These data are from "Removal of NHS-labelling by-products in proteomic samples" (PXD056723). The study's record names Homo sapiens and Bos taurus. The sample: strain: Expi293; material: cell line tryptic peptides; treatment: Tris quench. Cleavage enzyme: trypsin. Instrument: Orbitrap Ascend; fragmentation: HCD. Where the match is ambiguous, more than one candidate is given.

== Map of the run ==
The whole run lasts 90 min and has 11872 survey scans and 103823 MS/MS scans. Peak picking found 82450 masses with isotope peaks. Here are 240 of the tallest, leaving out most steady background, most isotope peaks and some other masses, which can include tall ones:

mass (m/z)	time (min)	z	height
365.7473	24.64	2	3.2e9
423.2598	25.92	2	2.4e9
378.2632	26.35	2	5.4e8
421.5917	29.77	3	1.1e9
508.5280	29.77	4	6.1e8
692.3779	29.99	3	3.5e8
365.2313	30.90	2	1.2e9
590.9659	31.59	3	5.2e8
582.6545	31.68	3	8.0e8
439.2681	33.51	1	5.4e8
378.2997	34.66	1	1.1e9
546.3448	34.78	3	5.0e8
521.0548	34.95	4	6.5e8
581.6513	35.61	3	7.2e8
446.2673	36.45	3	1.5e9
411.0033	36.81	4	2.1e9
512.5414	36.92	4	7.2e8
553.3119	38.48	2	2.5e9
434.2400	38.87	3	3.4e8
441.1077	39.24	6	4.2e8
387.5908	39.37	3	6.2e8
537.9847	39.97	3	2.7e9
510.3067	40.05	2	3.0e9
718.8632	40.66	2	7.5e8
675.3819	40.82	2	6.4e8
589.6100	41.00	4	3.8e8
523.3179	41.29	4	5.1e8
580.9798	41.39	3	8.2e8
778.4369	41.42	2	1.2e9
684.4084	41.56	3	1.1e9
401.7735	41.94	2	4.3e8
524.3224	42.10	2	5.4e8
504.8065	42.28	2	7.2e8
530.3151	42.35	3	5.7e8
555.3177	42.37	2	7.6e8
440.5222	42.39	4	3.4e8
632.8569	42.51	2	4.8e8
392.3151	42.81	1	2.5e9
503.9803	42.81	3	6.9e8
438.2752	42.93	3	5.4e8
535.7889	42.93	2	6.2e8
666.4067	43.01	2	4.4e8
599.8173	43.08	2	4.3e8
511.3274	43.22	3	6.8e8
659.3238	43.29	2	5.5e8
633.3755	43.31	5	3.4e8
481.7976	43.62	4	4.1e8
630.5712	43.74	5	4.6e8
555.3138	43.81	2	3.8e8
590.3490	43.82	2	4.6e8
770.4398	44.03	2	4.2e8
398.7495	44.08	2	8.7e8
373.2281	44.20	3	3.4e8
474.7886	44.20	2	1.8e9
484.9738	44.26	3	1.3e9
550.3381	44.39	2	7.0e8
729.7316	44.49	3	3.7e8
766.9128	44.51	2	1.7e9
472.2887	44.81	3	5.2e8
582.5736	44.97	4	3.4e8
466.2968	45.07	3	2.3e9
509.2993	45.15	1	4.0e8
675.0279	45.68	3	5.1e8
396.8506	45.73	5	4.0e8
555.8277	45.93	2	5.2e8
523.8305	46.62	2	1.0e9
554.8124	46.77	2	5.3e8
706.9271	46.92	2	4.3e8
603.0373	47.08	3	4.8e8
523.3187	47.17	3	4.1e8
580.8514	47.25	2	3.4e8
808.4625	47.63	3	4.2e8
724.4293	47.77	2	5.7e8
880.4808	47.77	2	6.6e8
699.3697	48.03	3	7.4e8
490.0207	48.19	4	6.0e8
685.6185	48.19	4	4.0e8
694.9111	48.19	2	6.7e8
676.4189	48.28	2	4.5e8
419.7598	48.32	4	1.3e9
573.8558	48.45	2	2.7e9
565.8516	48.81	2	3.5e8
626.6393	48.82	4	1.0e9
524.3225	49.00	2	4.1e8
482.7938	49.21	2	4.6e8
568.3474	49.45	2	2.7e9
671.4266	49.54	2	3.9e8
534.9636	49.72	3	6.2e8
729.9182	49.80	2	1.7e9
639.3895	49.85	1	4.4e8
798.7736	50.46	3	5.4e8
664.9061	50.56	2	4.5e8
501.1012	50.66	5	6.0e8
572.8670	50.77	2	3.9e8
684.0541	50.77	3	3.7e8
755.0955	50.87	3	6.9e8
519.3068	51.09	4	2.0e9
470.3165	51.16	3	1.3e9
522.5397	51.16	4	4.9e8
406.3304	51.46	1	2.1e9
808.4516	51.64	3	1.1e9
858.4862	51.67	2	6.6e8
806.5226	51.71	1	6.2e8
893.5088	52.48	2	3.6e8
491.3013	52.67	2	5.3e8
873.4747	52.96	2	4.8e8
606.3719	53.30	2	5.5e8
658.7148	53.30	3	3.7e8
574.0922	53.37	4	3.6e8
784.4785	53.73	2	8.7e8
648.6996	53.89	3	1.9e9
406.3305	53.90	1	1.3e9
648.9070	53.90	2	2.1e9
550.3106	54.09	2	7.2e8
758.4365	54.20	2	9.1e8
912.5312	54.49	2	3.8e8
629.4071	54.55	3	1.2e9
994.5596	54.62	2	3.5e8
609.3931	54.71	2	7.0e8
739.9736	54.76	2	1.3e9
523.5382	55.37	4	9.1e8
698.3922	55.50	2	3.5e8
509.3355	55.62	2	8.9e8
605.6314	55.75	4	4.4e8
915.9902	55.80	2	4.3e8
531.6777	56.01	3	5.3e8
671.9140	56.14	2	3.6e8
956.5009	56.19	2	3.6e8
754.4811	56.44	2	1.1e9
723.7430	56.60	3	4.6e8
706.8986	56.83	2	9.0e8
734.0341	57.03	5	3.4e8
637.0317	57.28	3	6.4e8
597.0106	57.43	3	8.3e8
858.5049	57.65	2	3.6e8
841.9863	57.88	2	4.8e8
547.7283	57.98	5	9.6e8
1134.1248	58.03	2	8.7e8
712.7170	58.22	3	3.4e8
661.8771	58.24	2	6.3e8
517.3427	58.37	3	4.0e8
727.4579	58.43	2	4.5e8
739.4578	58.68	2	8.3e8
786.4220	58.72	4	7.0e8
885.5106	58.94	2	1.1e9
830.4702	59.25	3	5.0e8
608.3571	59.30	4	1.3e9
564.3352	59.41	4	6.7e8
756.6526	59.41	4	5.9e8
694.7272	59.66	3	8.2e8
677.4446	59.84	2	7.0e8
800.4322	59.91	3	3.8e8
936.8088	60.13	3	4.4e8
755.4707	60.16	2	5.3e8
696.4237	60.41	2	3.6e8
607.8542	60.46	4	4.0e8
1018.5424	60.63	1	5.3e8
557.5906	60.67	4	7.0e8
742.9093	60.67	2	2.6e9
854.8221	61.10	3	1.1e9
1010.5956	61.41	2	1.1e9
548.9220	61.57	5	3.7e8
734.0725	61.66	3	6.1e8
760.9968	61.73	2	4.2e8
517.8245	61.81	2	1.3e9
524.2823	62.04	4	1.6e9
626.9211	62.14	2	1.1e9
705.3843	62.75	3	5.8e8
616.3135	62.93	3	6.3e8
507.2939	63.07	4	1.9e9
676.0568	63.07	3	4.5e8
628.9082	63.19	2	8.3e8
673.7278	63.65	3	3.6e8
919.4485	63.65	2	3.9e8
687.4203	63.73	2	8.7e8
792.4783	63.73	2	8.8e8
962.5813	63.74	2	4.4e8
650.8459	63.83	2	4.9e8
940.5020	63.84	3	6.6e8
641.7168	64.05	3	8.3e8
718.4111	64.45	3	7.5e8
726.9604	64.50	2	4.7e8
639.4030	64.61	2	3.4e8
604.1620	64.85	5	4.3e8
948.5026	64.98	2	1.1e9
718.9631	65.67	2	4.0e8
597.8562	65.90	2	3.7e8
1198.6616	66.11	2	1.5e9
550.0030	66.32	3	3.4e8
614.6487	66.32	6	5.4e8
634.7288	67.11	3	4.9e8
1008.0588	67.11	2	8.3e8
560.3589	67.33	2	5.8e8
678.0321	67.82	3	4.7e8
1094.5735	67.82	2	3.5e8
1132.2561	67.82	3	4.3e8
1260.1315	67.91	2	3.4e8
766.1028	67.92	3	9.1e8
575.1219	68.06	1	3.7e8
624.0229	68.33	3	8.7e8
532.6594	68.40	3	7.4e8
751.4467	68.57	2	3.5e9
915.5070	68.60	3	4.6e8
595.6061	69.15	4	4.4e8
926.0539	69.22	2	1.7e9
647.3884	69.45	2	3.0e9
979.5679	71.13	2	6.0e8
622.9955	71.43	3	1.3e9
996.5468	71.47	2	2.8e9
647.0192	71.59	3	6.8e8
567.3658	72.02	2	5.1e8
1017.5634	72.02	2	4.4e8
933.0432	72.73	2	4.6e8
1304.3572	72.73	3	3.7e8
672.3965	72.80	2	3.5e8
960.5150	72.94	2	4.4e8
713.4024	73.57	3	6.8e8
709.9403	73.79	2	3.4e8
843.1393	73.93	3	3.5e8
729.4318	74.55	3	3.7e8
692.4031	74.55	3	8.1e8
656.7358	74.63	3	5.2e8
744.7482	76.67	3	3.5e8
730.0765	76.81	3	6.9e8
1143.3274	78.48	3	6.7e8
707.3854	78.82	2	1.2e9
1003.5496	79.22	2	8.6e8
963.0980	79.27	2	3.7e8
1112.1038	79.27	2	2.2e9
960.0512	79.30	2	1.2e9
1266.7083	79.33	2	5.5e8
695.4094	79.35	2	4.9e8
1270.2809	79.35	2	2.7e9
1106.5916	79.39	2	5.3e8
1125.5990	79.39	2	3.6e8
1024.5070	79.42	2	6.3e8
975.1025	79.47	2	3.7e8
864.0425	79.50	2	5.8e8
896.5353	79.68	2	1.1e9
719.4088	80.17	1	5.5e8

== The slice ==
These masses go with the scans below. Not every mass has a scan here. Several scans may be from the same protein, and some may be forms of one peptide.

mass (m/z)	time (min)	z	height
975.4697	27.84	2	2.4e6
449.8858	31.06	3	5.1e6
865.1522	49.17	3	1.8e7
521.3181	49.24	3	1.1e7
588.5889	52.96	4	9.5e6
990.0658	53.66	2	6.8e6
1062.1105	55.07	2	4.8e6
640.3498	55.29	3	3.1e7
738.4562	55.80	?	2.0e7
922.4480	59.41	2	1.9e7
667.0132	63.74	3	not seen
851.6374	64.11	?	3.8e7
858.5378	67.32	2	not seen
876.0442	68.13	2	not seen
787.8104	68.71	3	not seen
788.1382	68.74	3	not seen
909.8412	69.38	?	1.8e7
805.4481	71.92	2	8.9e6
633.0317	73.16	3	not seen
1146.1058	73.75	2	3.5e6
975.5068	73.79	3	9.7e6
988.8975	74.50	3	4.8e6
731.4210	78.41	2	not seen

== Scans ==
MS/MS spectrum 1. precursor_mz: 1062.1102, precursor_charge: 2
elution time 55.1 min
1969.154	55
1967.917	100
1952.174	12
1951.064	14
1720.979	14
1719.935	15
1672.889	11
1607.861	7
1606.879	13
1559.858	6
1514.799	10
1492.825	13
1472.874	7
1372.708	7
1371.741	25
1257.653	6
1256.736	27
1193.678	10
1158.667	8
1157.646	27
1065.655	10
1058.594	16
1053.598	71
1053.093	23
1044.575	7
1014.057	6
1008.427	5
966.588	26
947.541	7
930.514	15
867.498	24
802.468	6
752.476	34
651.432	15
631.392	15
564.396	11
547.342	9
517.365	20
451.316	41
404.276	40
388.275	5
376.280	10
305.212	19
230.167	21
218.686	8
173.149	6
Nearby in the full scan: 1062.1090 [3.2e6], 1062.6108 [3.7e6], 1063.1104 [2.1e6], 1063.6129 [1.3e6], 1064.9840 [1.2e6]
Rank 1: [TMTpro]-VLNGNQQVVDTSLK[TMTpro]
ID confidence: very high, 99%
Source protein: FMR1-interacting protein NUFIP2 (NUFIP2, Q7Z417)
Ions assigned: [(305.212, "intact tag"), (376.280, "a1"), (404.276, "b1"), (451.316, "y1"), (517.365, "b2"), (564.396, "y2"), (651.432, "y3"), (752.476, "y4"), (802.468, "b5"), (867.498, "y5"), (930.514, "b6"), (966.588, "y6"), (1053.093, "parent-H2O++"), (1053.598, "parent-NH3++"), (1058.594, "b7"), (1065.655, "y7"), (1157.646, "b8"), (1193.678, "y8"), (1256.736, "b9"), (1371.741, "b10"), (1492.825, "y11"), (1559.858, "b12"), (1606.879, "y12"), (1672.889, "b13"), (1719.935, "y13")]

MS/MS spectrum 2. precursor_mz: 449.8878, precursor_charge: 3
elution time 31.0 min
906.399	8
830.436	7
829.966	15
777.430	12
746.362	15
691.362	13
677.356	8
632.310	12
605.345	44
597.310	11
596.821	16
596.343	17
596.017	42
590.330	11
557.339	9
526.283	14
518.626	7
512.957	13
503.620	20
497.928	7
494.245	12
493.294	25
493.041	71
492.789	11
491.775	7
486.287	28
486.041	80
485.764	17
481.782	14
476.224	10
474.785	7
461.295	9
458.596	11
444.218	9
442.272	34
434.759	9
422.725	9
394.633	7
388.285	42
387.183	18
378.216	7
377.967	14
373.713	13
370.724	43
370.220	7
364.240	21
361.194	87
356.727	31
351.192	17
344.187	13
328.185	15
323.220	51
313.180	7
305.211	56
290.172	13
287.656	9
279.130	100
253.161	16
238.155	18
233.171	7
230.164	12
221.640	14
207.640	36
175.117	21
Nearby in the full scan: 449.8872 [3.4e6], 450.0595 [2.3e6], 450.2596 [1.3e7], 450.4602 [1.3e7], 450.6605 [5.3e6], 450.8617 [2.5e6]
Rank 1: [TMTpro]-HC[Carbamidomethyl]NGVDWR
ID confidence: very high, 99%
Source protein: Eukaryotic translation initiation factor 3 subunit D (EIF3D, O15371)
Ions assigned: [(175.117, "y1"), (221.640, "b1++"), (305.211, "intact tag"), (361.194, "y2"), (387.183, "b4++"), (442.272, "b1"), (444.218, "parent-NH3+++"), (476.224, "y3"), (494.245, "b6++"), (632.310, "y5"), (746.362, "y6"), (906.399, "y7")]

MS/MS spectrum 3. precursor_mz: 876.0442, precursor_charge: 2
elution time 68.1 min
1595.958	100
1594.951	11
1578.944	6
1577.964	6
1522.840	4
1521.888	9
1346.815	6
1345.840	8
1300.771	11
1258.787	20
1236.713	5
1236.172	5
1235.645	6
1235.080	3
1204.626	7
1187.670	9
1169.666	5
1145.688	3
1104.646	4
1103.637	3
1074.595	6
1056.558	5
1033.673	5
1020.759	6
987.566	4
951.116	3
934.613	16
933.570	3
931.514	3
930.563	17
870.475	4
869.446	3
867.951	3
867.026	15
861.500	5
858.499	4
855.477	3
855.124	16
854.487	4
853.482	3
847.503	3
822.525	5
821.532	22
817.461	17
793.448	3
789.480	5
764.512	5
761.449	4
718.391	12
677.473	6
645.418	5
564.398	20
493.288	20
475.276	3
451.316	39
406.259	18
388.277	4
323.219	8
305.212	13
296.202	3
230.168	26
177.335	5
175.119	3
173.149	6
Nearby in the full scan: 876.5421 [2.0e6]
Rank 1: [TMTpro]-TSPQVLGSILK[TMTpro]
ID confidence: very high, 99%
Source protein: FMR1-interacting protein NUFIP2 (NUFIP2, Q7Z417)
Ions assigned: [(305.212, "intact tag"), (406.259, "b1"), (451.316, "y1"), (475.276, "b2-H2O"), (493.288, "b2"), (564.398, "y2"), (677.473, "y3"), (718.391, "b4"), (764.512, "y4"), (817.461, "b5"), (821.532, "y5"), (867.026, "parent-H2O++"), (930.563, "b6"), (934.613, "y6"), (987.566, "b7"), (1033.673, "y7"), (1074.595, "b8"), (1169.666, "b9-H2O"), (1187.670, "b9"), (1258.787, "y9"), (1300.771, "b10"), (1345.840, "y10")]

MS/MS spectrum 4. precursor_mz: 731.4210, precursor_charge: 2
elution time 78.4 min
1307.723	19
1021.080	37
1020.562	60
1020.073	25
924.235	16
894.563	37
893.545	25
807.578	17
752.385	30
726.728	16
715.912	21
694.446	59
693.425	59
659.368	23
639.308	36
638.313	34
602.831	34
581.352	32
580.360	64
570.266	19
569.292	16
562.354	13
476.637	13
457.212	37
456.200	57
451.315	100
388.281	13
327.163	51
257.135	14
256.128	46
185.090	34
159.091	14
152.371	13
Rank 1: [Acetyl]-AAAAELSLLEK[TMTpro]
ID confidence: very high, 99%
Source protein: Eukaryotic translation elongation factor 1 epsilon-1 (EEF1E1, O43324)
Ions assigned: [(185.090, "b2"), (256.128, "b3"), (327.163, "b4"), (451.315, "y1"), (456.200, "b5"), (562.354, "y2-H2O"), (569.292, "b6"), (580.360, "y2"), (638.313, "b7-H2O"), (893.545, "y5")]

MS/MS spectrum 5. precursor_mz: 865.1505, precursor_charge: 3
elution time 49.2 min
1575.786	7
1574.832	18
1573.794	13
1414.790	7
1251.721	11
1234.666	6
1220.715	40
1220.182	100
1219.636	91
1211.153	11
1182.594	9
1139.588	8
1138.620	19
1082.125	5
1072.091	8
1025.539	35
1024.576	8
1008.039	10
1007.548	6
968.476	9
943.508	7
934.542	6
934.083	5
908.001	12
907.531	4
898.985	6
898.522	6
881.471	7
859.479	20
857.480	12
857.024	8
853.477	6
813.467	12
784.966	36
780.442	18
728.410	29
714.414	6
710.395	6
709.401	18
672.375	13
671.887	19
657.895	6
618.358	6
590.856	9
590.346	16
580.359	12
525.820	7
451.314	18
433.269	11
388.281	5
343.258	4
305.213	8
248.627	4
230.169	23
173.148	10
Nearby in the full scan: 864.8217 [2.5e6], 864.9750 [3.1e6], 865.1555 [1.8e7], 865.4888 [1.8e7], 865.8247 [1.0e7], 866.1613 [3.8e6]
Rank 1: [TMTpro]-QANK[TMTpro]EYLLGSTAEEK[TMTpro]
ID confidence: very high, 99%
Source protein: Eukaryotic translation elongation factor 1 epsilon-1 (EEF1E1, O43324)
Ions assigned: [(305.213, "intact tag"), (433.269, "b1"), (451.314, "y1"), (580.359, "y2"), (590.346, "b5++"), (618.358, "b3"), (671.887, "b6++"), (709.401, "y3"), (780.442, "y4"), (784.966, "b8++"), (813.467, "b9++"), (859.479, "parent-NH3+++"), (898.522, "b11-H2O++"), (907.531, "b11++"), (934.542, "b12-NH3++"), (1007.548, "b13++"), (1025.539, "y7"), (1072.091, "b14++"), (1138.620, "y8"), (1234.666, "y9-NH3"), (1251.721, "y9"), (1414.790, "y10")]

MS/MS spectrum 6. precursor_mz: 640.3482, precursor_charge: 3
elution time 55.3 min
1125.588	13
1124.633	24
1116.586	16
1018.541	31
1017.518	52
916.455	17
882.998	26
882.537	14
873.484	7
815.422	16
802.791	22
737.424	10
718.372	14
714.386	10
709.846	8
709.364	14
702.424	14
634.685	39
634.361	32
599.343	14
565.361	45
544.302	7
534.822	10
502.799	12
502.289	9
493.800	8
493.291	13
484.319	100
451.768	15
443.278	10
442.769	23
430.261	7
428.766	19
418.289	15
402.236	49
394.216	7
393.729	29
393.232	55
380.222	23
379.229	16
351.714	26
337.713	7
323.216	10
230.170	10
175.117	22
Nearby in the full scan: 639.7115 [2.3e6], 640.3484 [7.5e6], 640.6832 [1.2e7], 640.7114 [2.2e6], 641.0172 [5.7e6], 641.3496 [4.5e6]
Rank 1: [TMTpro]-IFHTVTTTDDPVIR
ID confidence: very high, 99%
Source protein: Eukaryotic translation initiation factor 3 subunit D (EIF3D, O15371)
Ions assigned: [(175.117, "y1"), (351.714, "b3++"), (393.232, "b4-H2O++"), (402.236, "b4++"), (418.289, "b1"), (442.769, "b5-H2O++"), (451.768, "b5++"), (484.319, "y4"), (493.291, "b6-H2O++"), (502.289, "b6++"), (565.361, "b2"), (599.343, "y5"), (634.361, "parent-H2O+++"), (634.685, "parent-NH3+++"), (702.424, "b3"), (709.364, "b10-H2O++"), (714.386, "y6"), (718.372, "b10++"), (815.422, "y7"), (916.455, "y8"), (1017.518, "y9"), (1116.586, "y10")]

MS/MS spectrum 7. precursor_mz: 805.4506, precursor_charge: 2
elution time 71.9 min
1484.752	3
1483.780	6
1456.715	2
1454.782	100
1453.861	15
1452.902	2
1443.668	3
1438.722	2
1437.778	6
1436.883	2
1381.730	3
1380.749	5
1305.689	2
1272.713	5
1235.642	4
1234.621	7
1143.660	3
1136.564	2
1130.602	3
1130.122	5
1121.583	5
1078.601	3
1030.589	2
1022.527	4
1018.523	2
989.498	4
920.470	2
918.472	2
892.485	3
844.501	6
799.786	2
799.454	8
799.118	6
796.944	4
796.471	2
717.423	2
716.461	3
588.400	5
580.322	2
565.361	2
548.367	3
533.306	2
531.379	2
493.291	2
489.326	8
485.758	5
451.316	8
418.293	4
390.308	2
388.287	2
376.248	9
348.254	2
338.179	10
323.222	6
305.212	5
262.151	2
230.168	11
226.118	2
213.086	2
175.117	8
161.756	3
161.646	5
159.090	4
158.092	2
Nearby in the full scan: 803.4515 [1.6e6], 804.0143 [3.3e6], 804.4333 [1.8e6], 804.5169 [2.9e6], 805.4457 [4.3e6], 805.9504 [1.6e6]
Rank 1: [TMTpro]-AIVQQWLEYR
ID confidence: very high, 99%
Source protein: Eukaryotic translation elongation factor 1 epsilon-1 (EEF1E1, O43324)
Ions assigned: [(158.092, "y1-NH3"), (159.090, "Imm-W"), (175.117, "y1"), (305.212, "intact tag"), (338.179, "y2"), (348.254, "a1"), (376.248, "b1"), (489.326, "b2"), (588.400, "b3"), (716.461, "b4"), (1030.589, "b6"), (1272.713, "b8")]

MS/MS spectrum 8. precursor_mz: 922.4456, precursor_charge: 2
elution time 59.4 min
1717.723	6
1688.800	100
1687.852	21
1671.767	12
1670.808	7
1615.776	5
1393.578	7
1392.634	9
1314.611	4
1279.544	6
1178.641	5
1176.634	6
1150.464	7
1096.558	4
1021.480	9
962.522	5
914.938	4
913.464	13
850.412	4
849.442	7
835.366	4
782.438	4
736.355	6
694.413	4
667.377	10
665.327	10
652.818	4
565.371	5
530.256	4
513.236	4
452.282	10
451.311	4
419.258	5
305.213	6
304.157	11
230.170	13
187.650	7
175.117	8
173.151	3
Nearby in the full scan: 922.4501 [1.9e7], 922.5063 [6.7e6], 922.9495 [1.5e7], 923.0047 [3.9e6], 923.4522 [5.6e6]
Rank 1: [TMTpro]-FLEESVSMSPEER
ID confidence: very high, 99%
Source protein: Ubiquitin carboxyl-terminal hydrolase isozyme L3 (UCHL3, P15374)
Ions assigned: [(175.117, "y1"), (304.157, "y2"), (305.213, "intact tag"), (452.282, "b1"), (513.236, "y4-NH3"), (530.256, "y4"), (565.371, "b2"), (694.413, "b3"), (835.366, "y7"), (913.464, "parent-H2O++"), (1021.480, "y9"), (1279.544, "y11"), (1392.634, "y12")]

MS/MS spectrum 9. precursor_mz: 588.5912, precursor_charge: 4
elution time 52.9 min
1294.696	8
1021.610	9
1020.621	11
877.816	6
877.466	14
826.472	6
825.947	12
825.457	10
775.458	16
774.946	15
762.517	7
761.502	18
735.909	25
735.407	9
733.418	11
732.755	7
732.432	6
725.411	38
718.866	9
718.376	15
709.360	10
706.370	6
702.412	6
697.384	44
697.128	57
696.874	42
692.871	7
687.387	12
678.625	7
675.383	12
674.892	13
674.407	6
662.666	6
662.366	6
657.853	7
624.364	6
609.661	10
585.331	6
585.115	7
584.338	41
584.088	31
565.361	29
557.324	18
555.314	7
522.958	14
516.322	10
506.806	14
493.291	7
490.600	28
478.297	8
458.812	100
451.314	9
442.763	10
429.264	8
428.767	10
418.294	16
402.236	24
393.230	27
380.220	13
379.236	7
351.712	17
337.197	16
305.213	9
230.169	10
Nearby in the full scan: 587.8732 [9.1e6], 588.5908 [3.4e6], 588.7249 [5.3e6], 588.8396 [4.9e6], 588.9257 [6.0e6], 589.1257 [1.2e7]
Relative to scan 6, this peptide measures about 432.31 Da heavier. The peaks in common include scan 6's b1, b2, b3, b3++, b4++ and b10++.
Rank 1: [TMTpro]-IFHTVTTTDDPVIRK[TMTpro]
ID confidence: very high, 99%
Source protein: Eukaryotic translation initiation factor 3 subunit D (EIF3D, O15371)
Ions assigned: [(305.213, "intact tag"), (351.712, "b3++"), (393.230, "b4-H2O++"), (402.236, "b4++"), (418.294, "b1"), (442.763, "b5-H2O++"), (451.314, "y1"), (458.812, "y5++"), (493.291, "b6-H2O++"), (516.322, "y6++"), (565.361, "b2"), (584.088, "parent-H2O++++"), (584.338, "parent-NH3++++"), (624.364, "y8++"), (674.892, "y9++"), (702.412, "b3"), (709.360, "b10-H2O++"), (718.376, "b10++"), (725.411, "y10++"), (774.946, "y11++"), (825.457, "y12++")]

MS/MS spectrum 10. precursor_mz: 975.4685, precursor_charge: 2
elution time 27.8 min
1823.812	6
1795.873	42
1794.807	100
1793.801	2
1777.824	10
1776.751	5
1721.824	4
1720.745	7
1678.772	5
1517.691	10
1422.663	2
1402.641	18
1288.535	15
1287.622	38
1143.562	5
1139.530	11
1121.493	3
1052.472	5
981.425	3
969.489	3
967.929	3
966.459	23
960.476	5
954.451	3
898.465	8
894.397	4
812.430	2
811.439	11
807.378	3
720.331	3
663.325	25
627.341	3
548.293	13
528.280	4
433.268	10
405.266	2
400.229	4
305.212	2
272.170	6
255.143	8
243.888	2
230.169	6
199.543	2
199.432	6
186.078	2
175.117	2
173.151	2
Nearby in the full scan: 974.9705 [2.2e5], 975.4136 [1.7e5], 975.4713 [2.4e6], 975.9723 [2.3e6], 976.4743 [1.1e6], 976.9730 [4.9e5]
Rank 1: [TMTpro]-QDDGSSSASPSVQGAPR
ID confidence: very high, 99%
Source protein: WAS protein family homolog 6 (WASH6P, Q9NQA3)
Ions assigned: [(175.117, "y1"), (255.143, "y2-NH3"), (272.170, "y2"), (305.212, "intact tag"), (400.229, "y4"), (433.268, "b1"), (528.280, "y5"), (548.293, "b2"), (627.341, "y6"), (663.325, "b3"), (720.331, "b4"), (807.378, "b5"), (811.439, "y8"), (894.397, "b6"), (898.465, "y9"), (966.459, "parent-H2O++"), (969.489, "y10"), (981.425, "b7"), (1052.472, "b8"), (1121.493, "b9-H2O"), (1139.530, "b9"), (1143.562, "y12"), (1287.622, "y14"), (1402.641, "y15"), (1422.663, "b12"), (1517.691, "y16"), (1678.772, "b15")]

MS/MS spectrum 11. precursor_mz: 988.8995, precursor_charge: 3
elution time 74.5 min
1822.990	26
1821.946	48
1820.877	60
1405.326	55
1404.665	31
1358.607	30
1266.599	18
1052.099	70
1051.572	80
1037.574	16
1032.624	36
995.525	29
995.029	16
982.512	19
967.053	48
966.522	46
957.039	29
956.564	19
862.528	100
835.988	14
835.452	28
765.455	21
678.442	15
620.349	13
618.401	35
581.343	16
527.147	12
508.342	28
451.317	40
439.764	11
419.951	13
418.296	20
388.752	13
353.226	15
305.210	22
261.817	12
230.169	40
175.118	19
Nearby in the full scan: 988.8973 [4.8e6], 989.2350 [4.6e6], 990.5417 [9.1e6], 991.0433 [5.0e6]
Rank 1: [TMTpro]-LYLNSNK[TMTpro]LDFDGLPSGIGK[TMTpro] with an M+1 precursor
ID confidence: high, 90%
Source protein: Protein flightless-1 homolog (FLII, Q13045)
Ions assigned: [(305.210, "intact tag"), (418.296, "b1"), (451.317, "y1"), (508.342, "y2"), (678.442, "y4"), (862.528, "y6"), (966.522, "b11++"), (995.029, "b12++"), (995.525, "b12++ isotope"), (1032.624, "y8"), (1051.572, "b13++")]

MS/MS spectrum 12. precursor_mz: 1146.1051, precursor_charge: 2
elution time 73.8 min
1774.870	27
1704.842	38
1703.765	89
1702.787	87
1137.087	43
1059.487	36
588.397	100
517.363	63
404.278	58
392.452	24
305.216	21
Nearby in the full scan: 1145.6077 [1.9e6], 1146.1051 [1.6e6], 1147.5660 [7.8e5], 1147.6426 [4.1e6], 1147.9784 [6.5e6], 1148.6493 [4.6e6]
Rank 1: [TMTpro]-VLAPQISFAPEIASEEER with an M+1 precursor
ID confidence: low, 60%
Source protein: Ribosyldihydronicotinamide dehydrogenase [quinone] (NQO2, P16083), if the peptide is right
Ions assigned: [(305.216, "intact tag"), (404.278, "b1"), (517.363, "b2"), (588.397, "b3"), (1059.487, "y9"), (1137.087, "parent-NH3++")]

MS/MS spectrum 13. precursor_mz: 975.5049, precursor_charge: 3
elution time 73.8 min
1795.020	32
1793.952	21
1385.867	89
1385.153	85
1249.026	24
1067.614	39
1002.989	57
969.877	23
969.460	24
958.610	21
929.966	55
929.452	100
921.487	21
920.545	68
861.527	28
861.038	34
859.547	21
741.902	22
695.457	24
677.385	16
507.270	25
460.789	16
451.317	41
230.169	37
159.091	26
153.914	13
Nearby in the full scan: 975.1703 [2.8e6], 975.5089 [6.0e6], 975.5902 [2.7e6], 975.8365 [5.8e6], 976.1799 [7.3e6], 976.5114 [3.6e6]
Rank 1: [TMTpro]-SDWEVK[TMTpro]EEMDFPQLMK[TMTpro]
ID confidence: high, 90%
Source protein: Eukaryotic translation initiation factor 3 subunit D (EIF3D, O15371)
Ions assigned: [(159.091, "Imm-W"), (451.317, "y1"), (460.789, "y5++"), (507.270, "b2"), (677.385, "b6++"), (695.457, "y3"), (741.902, "b7++"), (920.545, "y5"), (929.452, "b10++"), (1002.989, "b11++"), (1067.614, "y6")]

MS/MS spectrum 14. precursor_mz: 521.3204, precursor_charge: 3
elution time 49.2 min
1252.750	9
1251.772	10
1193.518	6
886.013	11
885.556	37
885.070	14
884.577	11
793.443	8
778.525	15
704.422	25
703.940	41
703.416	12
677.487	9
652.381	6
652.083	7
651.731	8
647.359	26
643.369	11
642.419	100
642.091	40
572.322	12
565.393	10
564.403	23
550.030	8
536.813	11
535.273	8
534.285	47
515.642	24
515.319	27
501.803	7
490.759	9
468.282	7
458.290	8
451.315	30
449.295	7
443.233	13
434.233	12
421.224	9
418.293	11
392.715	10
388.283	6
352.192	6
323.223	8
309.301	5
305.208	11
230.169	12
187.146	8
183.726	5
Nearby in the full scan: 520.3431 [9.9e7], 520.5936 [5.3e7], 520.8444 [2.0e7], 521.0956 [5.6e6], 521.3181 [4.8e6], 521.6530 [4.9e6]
Rank 1: [TMTpro]-NDIHTLLK[TMTpro]
ID confidence: very high, 99%
Source protein: Eukaryotic translation elongation factor 1 epsilon-1 (EEF1E1, O43324)
Ions assigned: [(352.192, "int(IHT)"), (392.715, "b4++"), (434.233, "b5-H2O++"), (443.233, "b5++"), (449.295, "y5-H2O++"), (451.315, "y1"), (458.290, "y5++"), (515.319, "parent-H2O+++"), (515.642, "parent-NH3+++"), (534.285, "b2"), (564.403, "y2"), (647.359, "b3"), (677.487, "y3"), (778.525, "y4")]

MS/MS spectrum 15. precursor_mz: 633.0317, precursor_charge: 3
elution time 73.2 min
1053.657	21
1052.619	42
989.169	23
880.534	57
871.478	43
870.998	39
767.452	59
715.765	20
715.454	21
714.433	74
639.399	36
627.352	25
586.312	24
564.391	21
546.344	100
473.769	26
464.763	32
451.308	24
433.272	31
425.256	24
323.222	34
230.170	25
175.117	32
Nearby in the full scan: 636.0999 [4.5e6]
Rank 1: [TMTpro]-QLPAMTALQTLHLR
ID confidence: very high, 99%
Source protein: Protein flightless-1 homolog (FLII, Q13045)
Ions assigned: [(175.117, "y1"), (425.256, "y3"), (433.272, "b1"), (627.352, "parent-NH3+++"), (639.399, "y5"), (714.433, "b4"), (767.452, "y6"), (880.534, "y7"), (1052.619, "y9")]

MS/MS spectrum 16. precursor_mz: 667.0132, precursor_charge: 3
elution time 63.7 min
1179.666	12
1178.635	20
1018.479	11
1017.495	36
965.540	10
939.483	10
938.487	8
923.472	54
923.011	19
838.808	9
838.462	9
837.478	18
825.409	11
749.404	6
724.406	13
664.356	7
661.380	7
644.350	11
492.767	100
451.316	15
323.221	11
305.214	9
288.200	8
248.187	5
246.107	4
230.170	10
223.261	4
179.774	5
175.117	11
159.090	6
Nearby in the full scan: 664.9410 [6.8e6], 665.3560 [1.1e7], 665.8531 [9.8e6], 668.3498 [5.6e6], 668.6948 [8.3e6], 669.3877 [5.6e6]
Rank 1: unidentified

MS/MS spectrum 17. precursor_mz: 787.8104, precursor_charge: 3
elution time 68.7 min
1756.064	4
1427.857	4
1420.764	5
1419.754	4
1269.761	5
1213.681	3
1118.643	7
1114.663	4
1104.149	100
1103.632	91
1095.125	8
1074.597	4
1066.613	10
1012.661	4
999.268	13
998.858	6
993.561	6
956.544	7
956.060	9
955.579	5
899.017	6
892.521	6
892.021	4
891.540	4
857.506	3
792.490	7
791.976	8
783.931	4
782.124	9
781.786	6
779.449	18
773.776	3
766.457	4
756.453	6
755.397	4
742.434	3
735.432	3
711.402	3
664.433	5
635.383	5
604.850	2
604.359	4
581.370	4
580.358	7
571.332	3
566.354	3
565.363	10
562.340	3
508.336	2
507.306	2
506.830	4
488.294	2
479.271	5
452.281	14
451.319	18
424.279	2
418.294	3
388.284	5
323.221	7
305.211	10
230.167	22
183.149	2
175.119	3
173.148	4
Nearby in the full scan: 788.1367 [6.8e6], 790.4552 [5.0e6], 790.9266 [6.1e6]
Rank 1: [TMTpro]-FIVDLTVQEK[TMTpro]EK[TMTpro]
ID confidence: very high, 99%
Source protein: Eukaryotic translation elongation factor 1 epsilon-1 (EEF1E1, O43324)
Ions assigned: [(305.211, "intact tag"), (424.279, "a1"), (451.319, "y1"), (452.281, "b1"), (506.830, "y3++"), (562.340, "y2-H2O"), (565.363, "b2"), (580.358, "y2"), (635.383, "y5++"), (664.433, "b3"), (735.432, "y7++"), (779.449, "b4"), (782.124, "parent-NH3+++"), (791.976, "y8++"), (891.540, "b10++"), (899.017, "y10++"), (955.579, "y11++"), (956.060, "b11++"), (1012.661, "y3"), (1269.761, "y5")]

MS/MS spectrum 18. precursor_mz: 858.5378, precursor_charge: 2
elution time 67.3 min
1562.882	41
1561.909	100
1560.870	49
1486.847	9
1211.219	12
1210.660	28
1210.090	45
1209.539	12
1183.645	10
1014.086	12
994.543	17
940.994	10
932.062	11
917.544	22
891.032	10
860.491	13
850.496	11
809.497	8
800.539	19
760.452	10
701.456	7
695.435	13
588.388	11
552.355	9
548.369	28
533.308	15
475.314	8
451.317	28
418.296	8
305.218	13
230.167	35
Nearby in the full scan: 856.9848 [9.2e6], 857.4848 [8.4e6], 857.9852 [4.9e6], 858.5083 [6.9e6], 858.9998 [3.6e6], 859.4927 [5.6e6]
Rank 1: no peptide assigned

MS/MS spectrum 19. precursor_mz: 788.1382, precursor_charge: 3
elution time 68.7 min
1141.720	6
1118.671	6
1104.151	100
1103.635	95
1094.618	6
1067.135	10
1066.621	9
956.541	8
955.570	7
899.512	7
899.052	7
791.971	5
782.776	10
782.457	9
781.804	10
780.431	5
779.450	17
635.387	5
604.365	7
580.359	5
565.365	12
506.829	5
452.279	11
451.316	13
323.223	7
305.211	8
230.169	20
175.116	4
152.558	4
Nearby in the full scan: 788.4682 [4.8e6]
Rank 1: [TMTpro]-FIVDLTVQEK[TMTpro]EK[TMTpro] with an M+1 precursor
ID confidence: very high, 99%
Source protein: Eukaryotic translation elongation factor 1 epsilon-1 (EEF1E1, O43324)
Ions assigned: [(305.211, "intact tag"), (451.316, "y1"), (452.279, "b1"), (506.829, "y3++"), (565.365, "b2"), (580.359, "y2"), (635.387, "y5++"), (779.450, "b4"), (781.804, "parent-H2O+++"), (791.971, "y8++"), (955.570, "y11++"), (1141.720, "y4")]

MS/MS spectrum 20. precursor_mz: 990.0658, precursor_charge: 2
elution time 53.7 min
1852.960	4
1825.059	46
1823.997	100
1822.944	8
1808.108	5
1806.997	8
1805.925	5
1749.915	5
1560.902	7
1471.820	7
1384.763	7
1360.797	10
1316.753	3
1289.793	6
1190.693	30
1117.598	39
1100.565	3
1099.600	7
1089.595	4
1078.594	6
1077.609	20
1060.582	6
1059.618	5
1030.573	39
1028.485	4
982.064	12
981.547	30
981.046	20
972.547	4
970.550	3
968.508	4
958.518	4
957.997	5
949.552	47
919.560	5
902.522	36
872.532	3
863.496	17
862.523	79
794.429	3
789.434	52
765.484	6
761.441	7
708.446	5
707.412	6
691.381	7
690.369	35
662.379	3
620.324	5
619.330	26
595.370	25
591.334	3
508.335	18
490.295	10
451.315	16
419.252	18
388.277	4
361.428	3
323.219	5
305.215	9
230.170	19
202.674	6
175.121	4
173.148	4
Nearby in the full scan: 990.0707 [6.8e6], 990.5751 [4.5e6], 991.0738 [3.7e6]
Rank 1: [TMTpro]-NAEAVLQSPGLSGK[TMTpro]
ID confidence: very high, 99%
Source protein: Protein flightless-1 homolog (FLII, Q13045)
Ions assigned: [(419.252, "b1"), (451.315, "y1"), (490.295, "b2"), (508.335, "y2"), (591.334, "a3"), (595.370, "y3"), (619.330, "b3"), (690.369, "b4"), (708.446, "y4"), (761.441, "a5"), (789.434, "b5"), (862.523, "y6"), (902.522, "b6"), (949.552, "y7"), (981.046, "parent-H2O++"), (981.547, "parent-NH3++"), (1030.573, "b7"), (1060.582, "y8-NH3"), (1077.609, "y8"), (1099.600, "b8-H2O"), (1100.565, "b8-NH3"), (1117.598, "b8"), (1190.693, "y9"), (1360.797, "y11"), (1384.763, "b11")]

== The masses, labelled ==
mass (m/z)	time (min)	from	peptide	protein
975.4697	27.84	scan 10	[TMTpro]-QDDGSSSASPSVQGAPR	WASH6P
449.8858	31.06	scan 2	[TMTpro]-HC[Carbamidomethyl]NGVDWR	EIF3D
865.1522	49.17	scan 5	[TMTpro]-QANK[TMTpro]EYLLGSTAEEK[TMTpro]	EEF1E1
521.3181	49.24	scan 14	[TMTpro]-NDIHTLLK[TMTpro]	EEF1E1
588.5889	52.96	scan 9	[TMTpro]-IFHTVTTTDDPVIRK[TMTpro]	EIF3D
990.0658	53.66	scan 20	[TMTpro]-NAEAVLQSPGLSGK[TMTpro]	FLII
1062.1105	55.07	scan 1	[TMTpro]-VLNGNQQVVDTSLK[TMTpro]	NUFIP2
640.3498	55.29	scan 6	[TMTpro]-IFHTVTTTDDPVIR	EIF3D
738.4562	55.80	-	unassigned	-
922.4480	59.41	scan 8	[TMTpro]-FLEESVSMSPEER	UCHL3
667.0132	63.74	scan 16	unassigned	-
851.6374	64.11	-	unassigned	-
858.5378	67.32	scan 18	unassigned	-
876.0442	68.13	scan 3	[TMTpro]-TSPQVLGSILK[TMTpro]	NUFIP2
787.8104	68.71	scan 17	[TMTpro]-FIVDLTVQEK[TMTpro]EK[TMTpro]	EEF1E1
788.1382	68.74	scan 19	[TMTpro]-FIVDLTVQEK[TMTpro]EK[TMTpro] with an M+1 precursor	EEF1E1
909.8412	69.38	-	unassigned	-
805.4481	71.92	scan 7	[TMTpro]-AIVQQWLEYR	EEF1E1
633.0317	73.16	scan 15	[TMTpro]-QLPAMTALQTLHLR	FLII
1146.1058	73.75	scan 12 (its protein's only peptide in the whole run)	[TMTpro]-VLAPQISFAPEIASEEER with an M+1 precursor (uncertain)	NQO2, if the peptide is right (rests on one peptide)
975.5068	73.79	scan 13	[TMTpro]-SDWEVK[TMTpro]EEMDFPQLMK[TMTpro]	EIF3D
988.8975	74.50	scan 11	[TMTpro]-LYLNSNK[TMTpro]LDFDGLPSGIGK[TMTpro] with an M+1 precursor	FLII
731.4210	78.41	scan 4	[Acetyl]-AAAAELSLLEK[TMTpro]	EEF1E1

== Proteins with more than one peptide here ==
- Scans 1 and 3: 2 peptides of FMR1-interacting protein NUFIP2 (NUFIP2, Q7Z417). These scans cover residues 123-136 and 571-581 of its 695 residues.
- Scans 2, 6, 9 and 13: 4 peptides of Eukaryotic translation initiation factor 3 subunit D (EIF3D, O15371). These scans cover residues 166-181, 223-237 and 403-410 of its 548 residues.
- Scans 4, 5, 7, 14, 17 and 19: 5 peptides of Eukaryotic translation elongation factor 1 epsilon-1 (EEF1E1, O43324). These scans cover residues 2-12, 54-78, 89-96 and 127-138 of its 174 residues.
- Scans 11, 15 and 20: 3 peptides of Protein flightless-1 homolog (FLII, Q13045). These scans cover residues 193-206, 297-315 and 849-862 of its 1269 residues.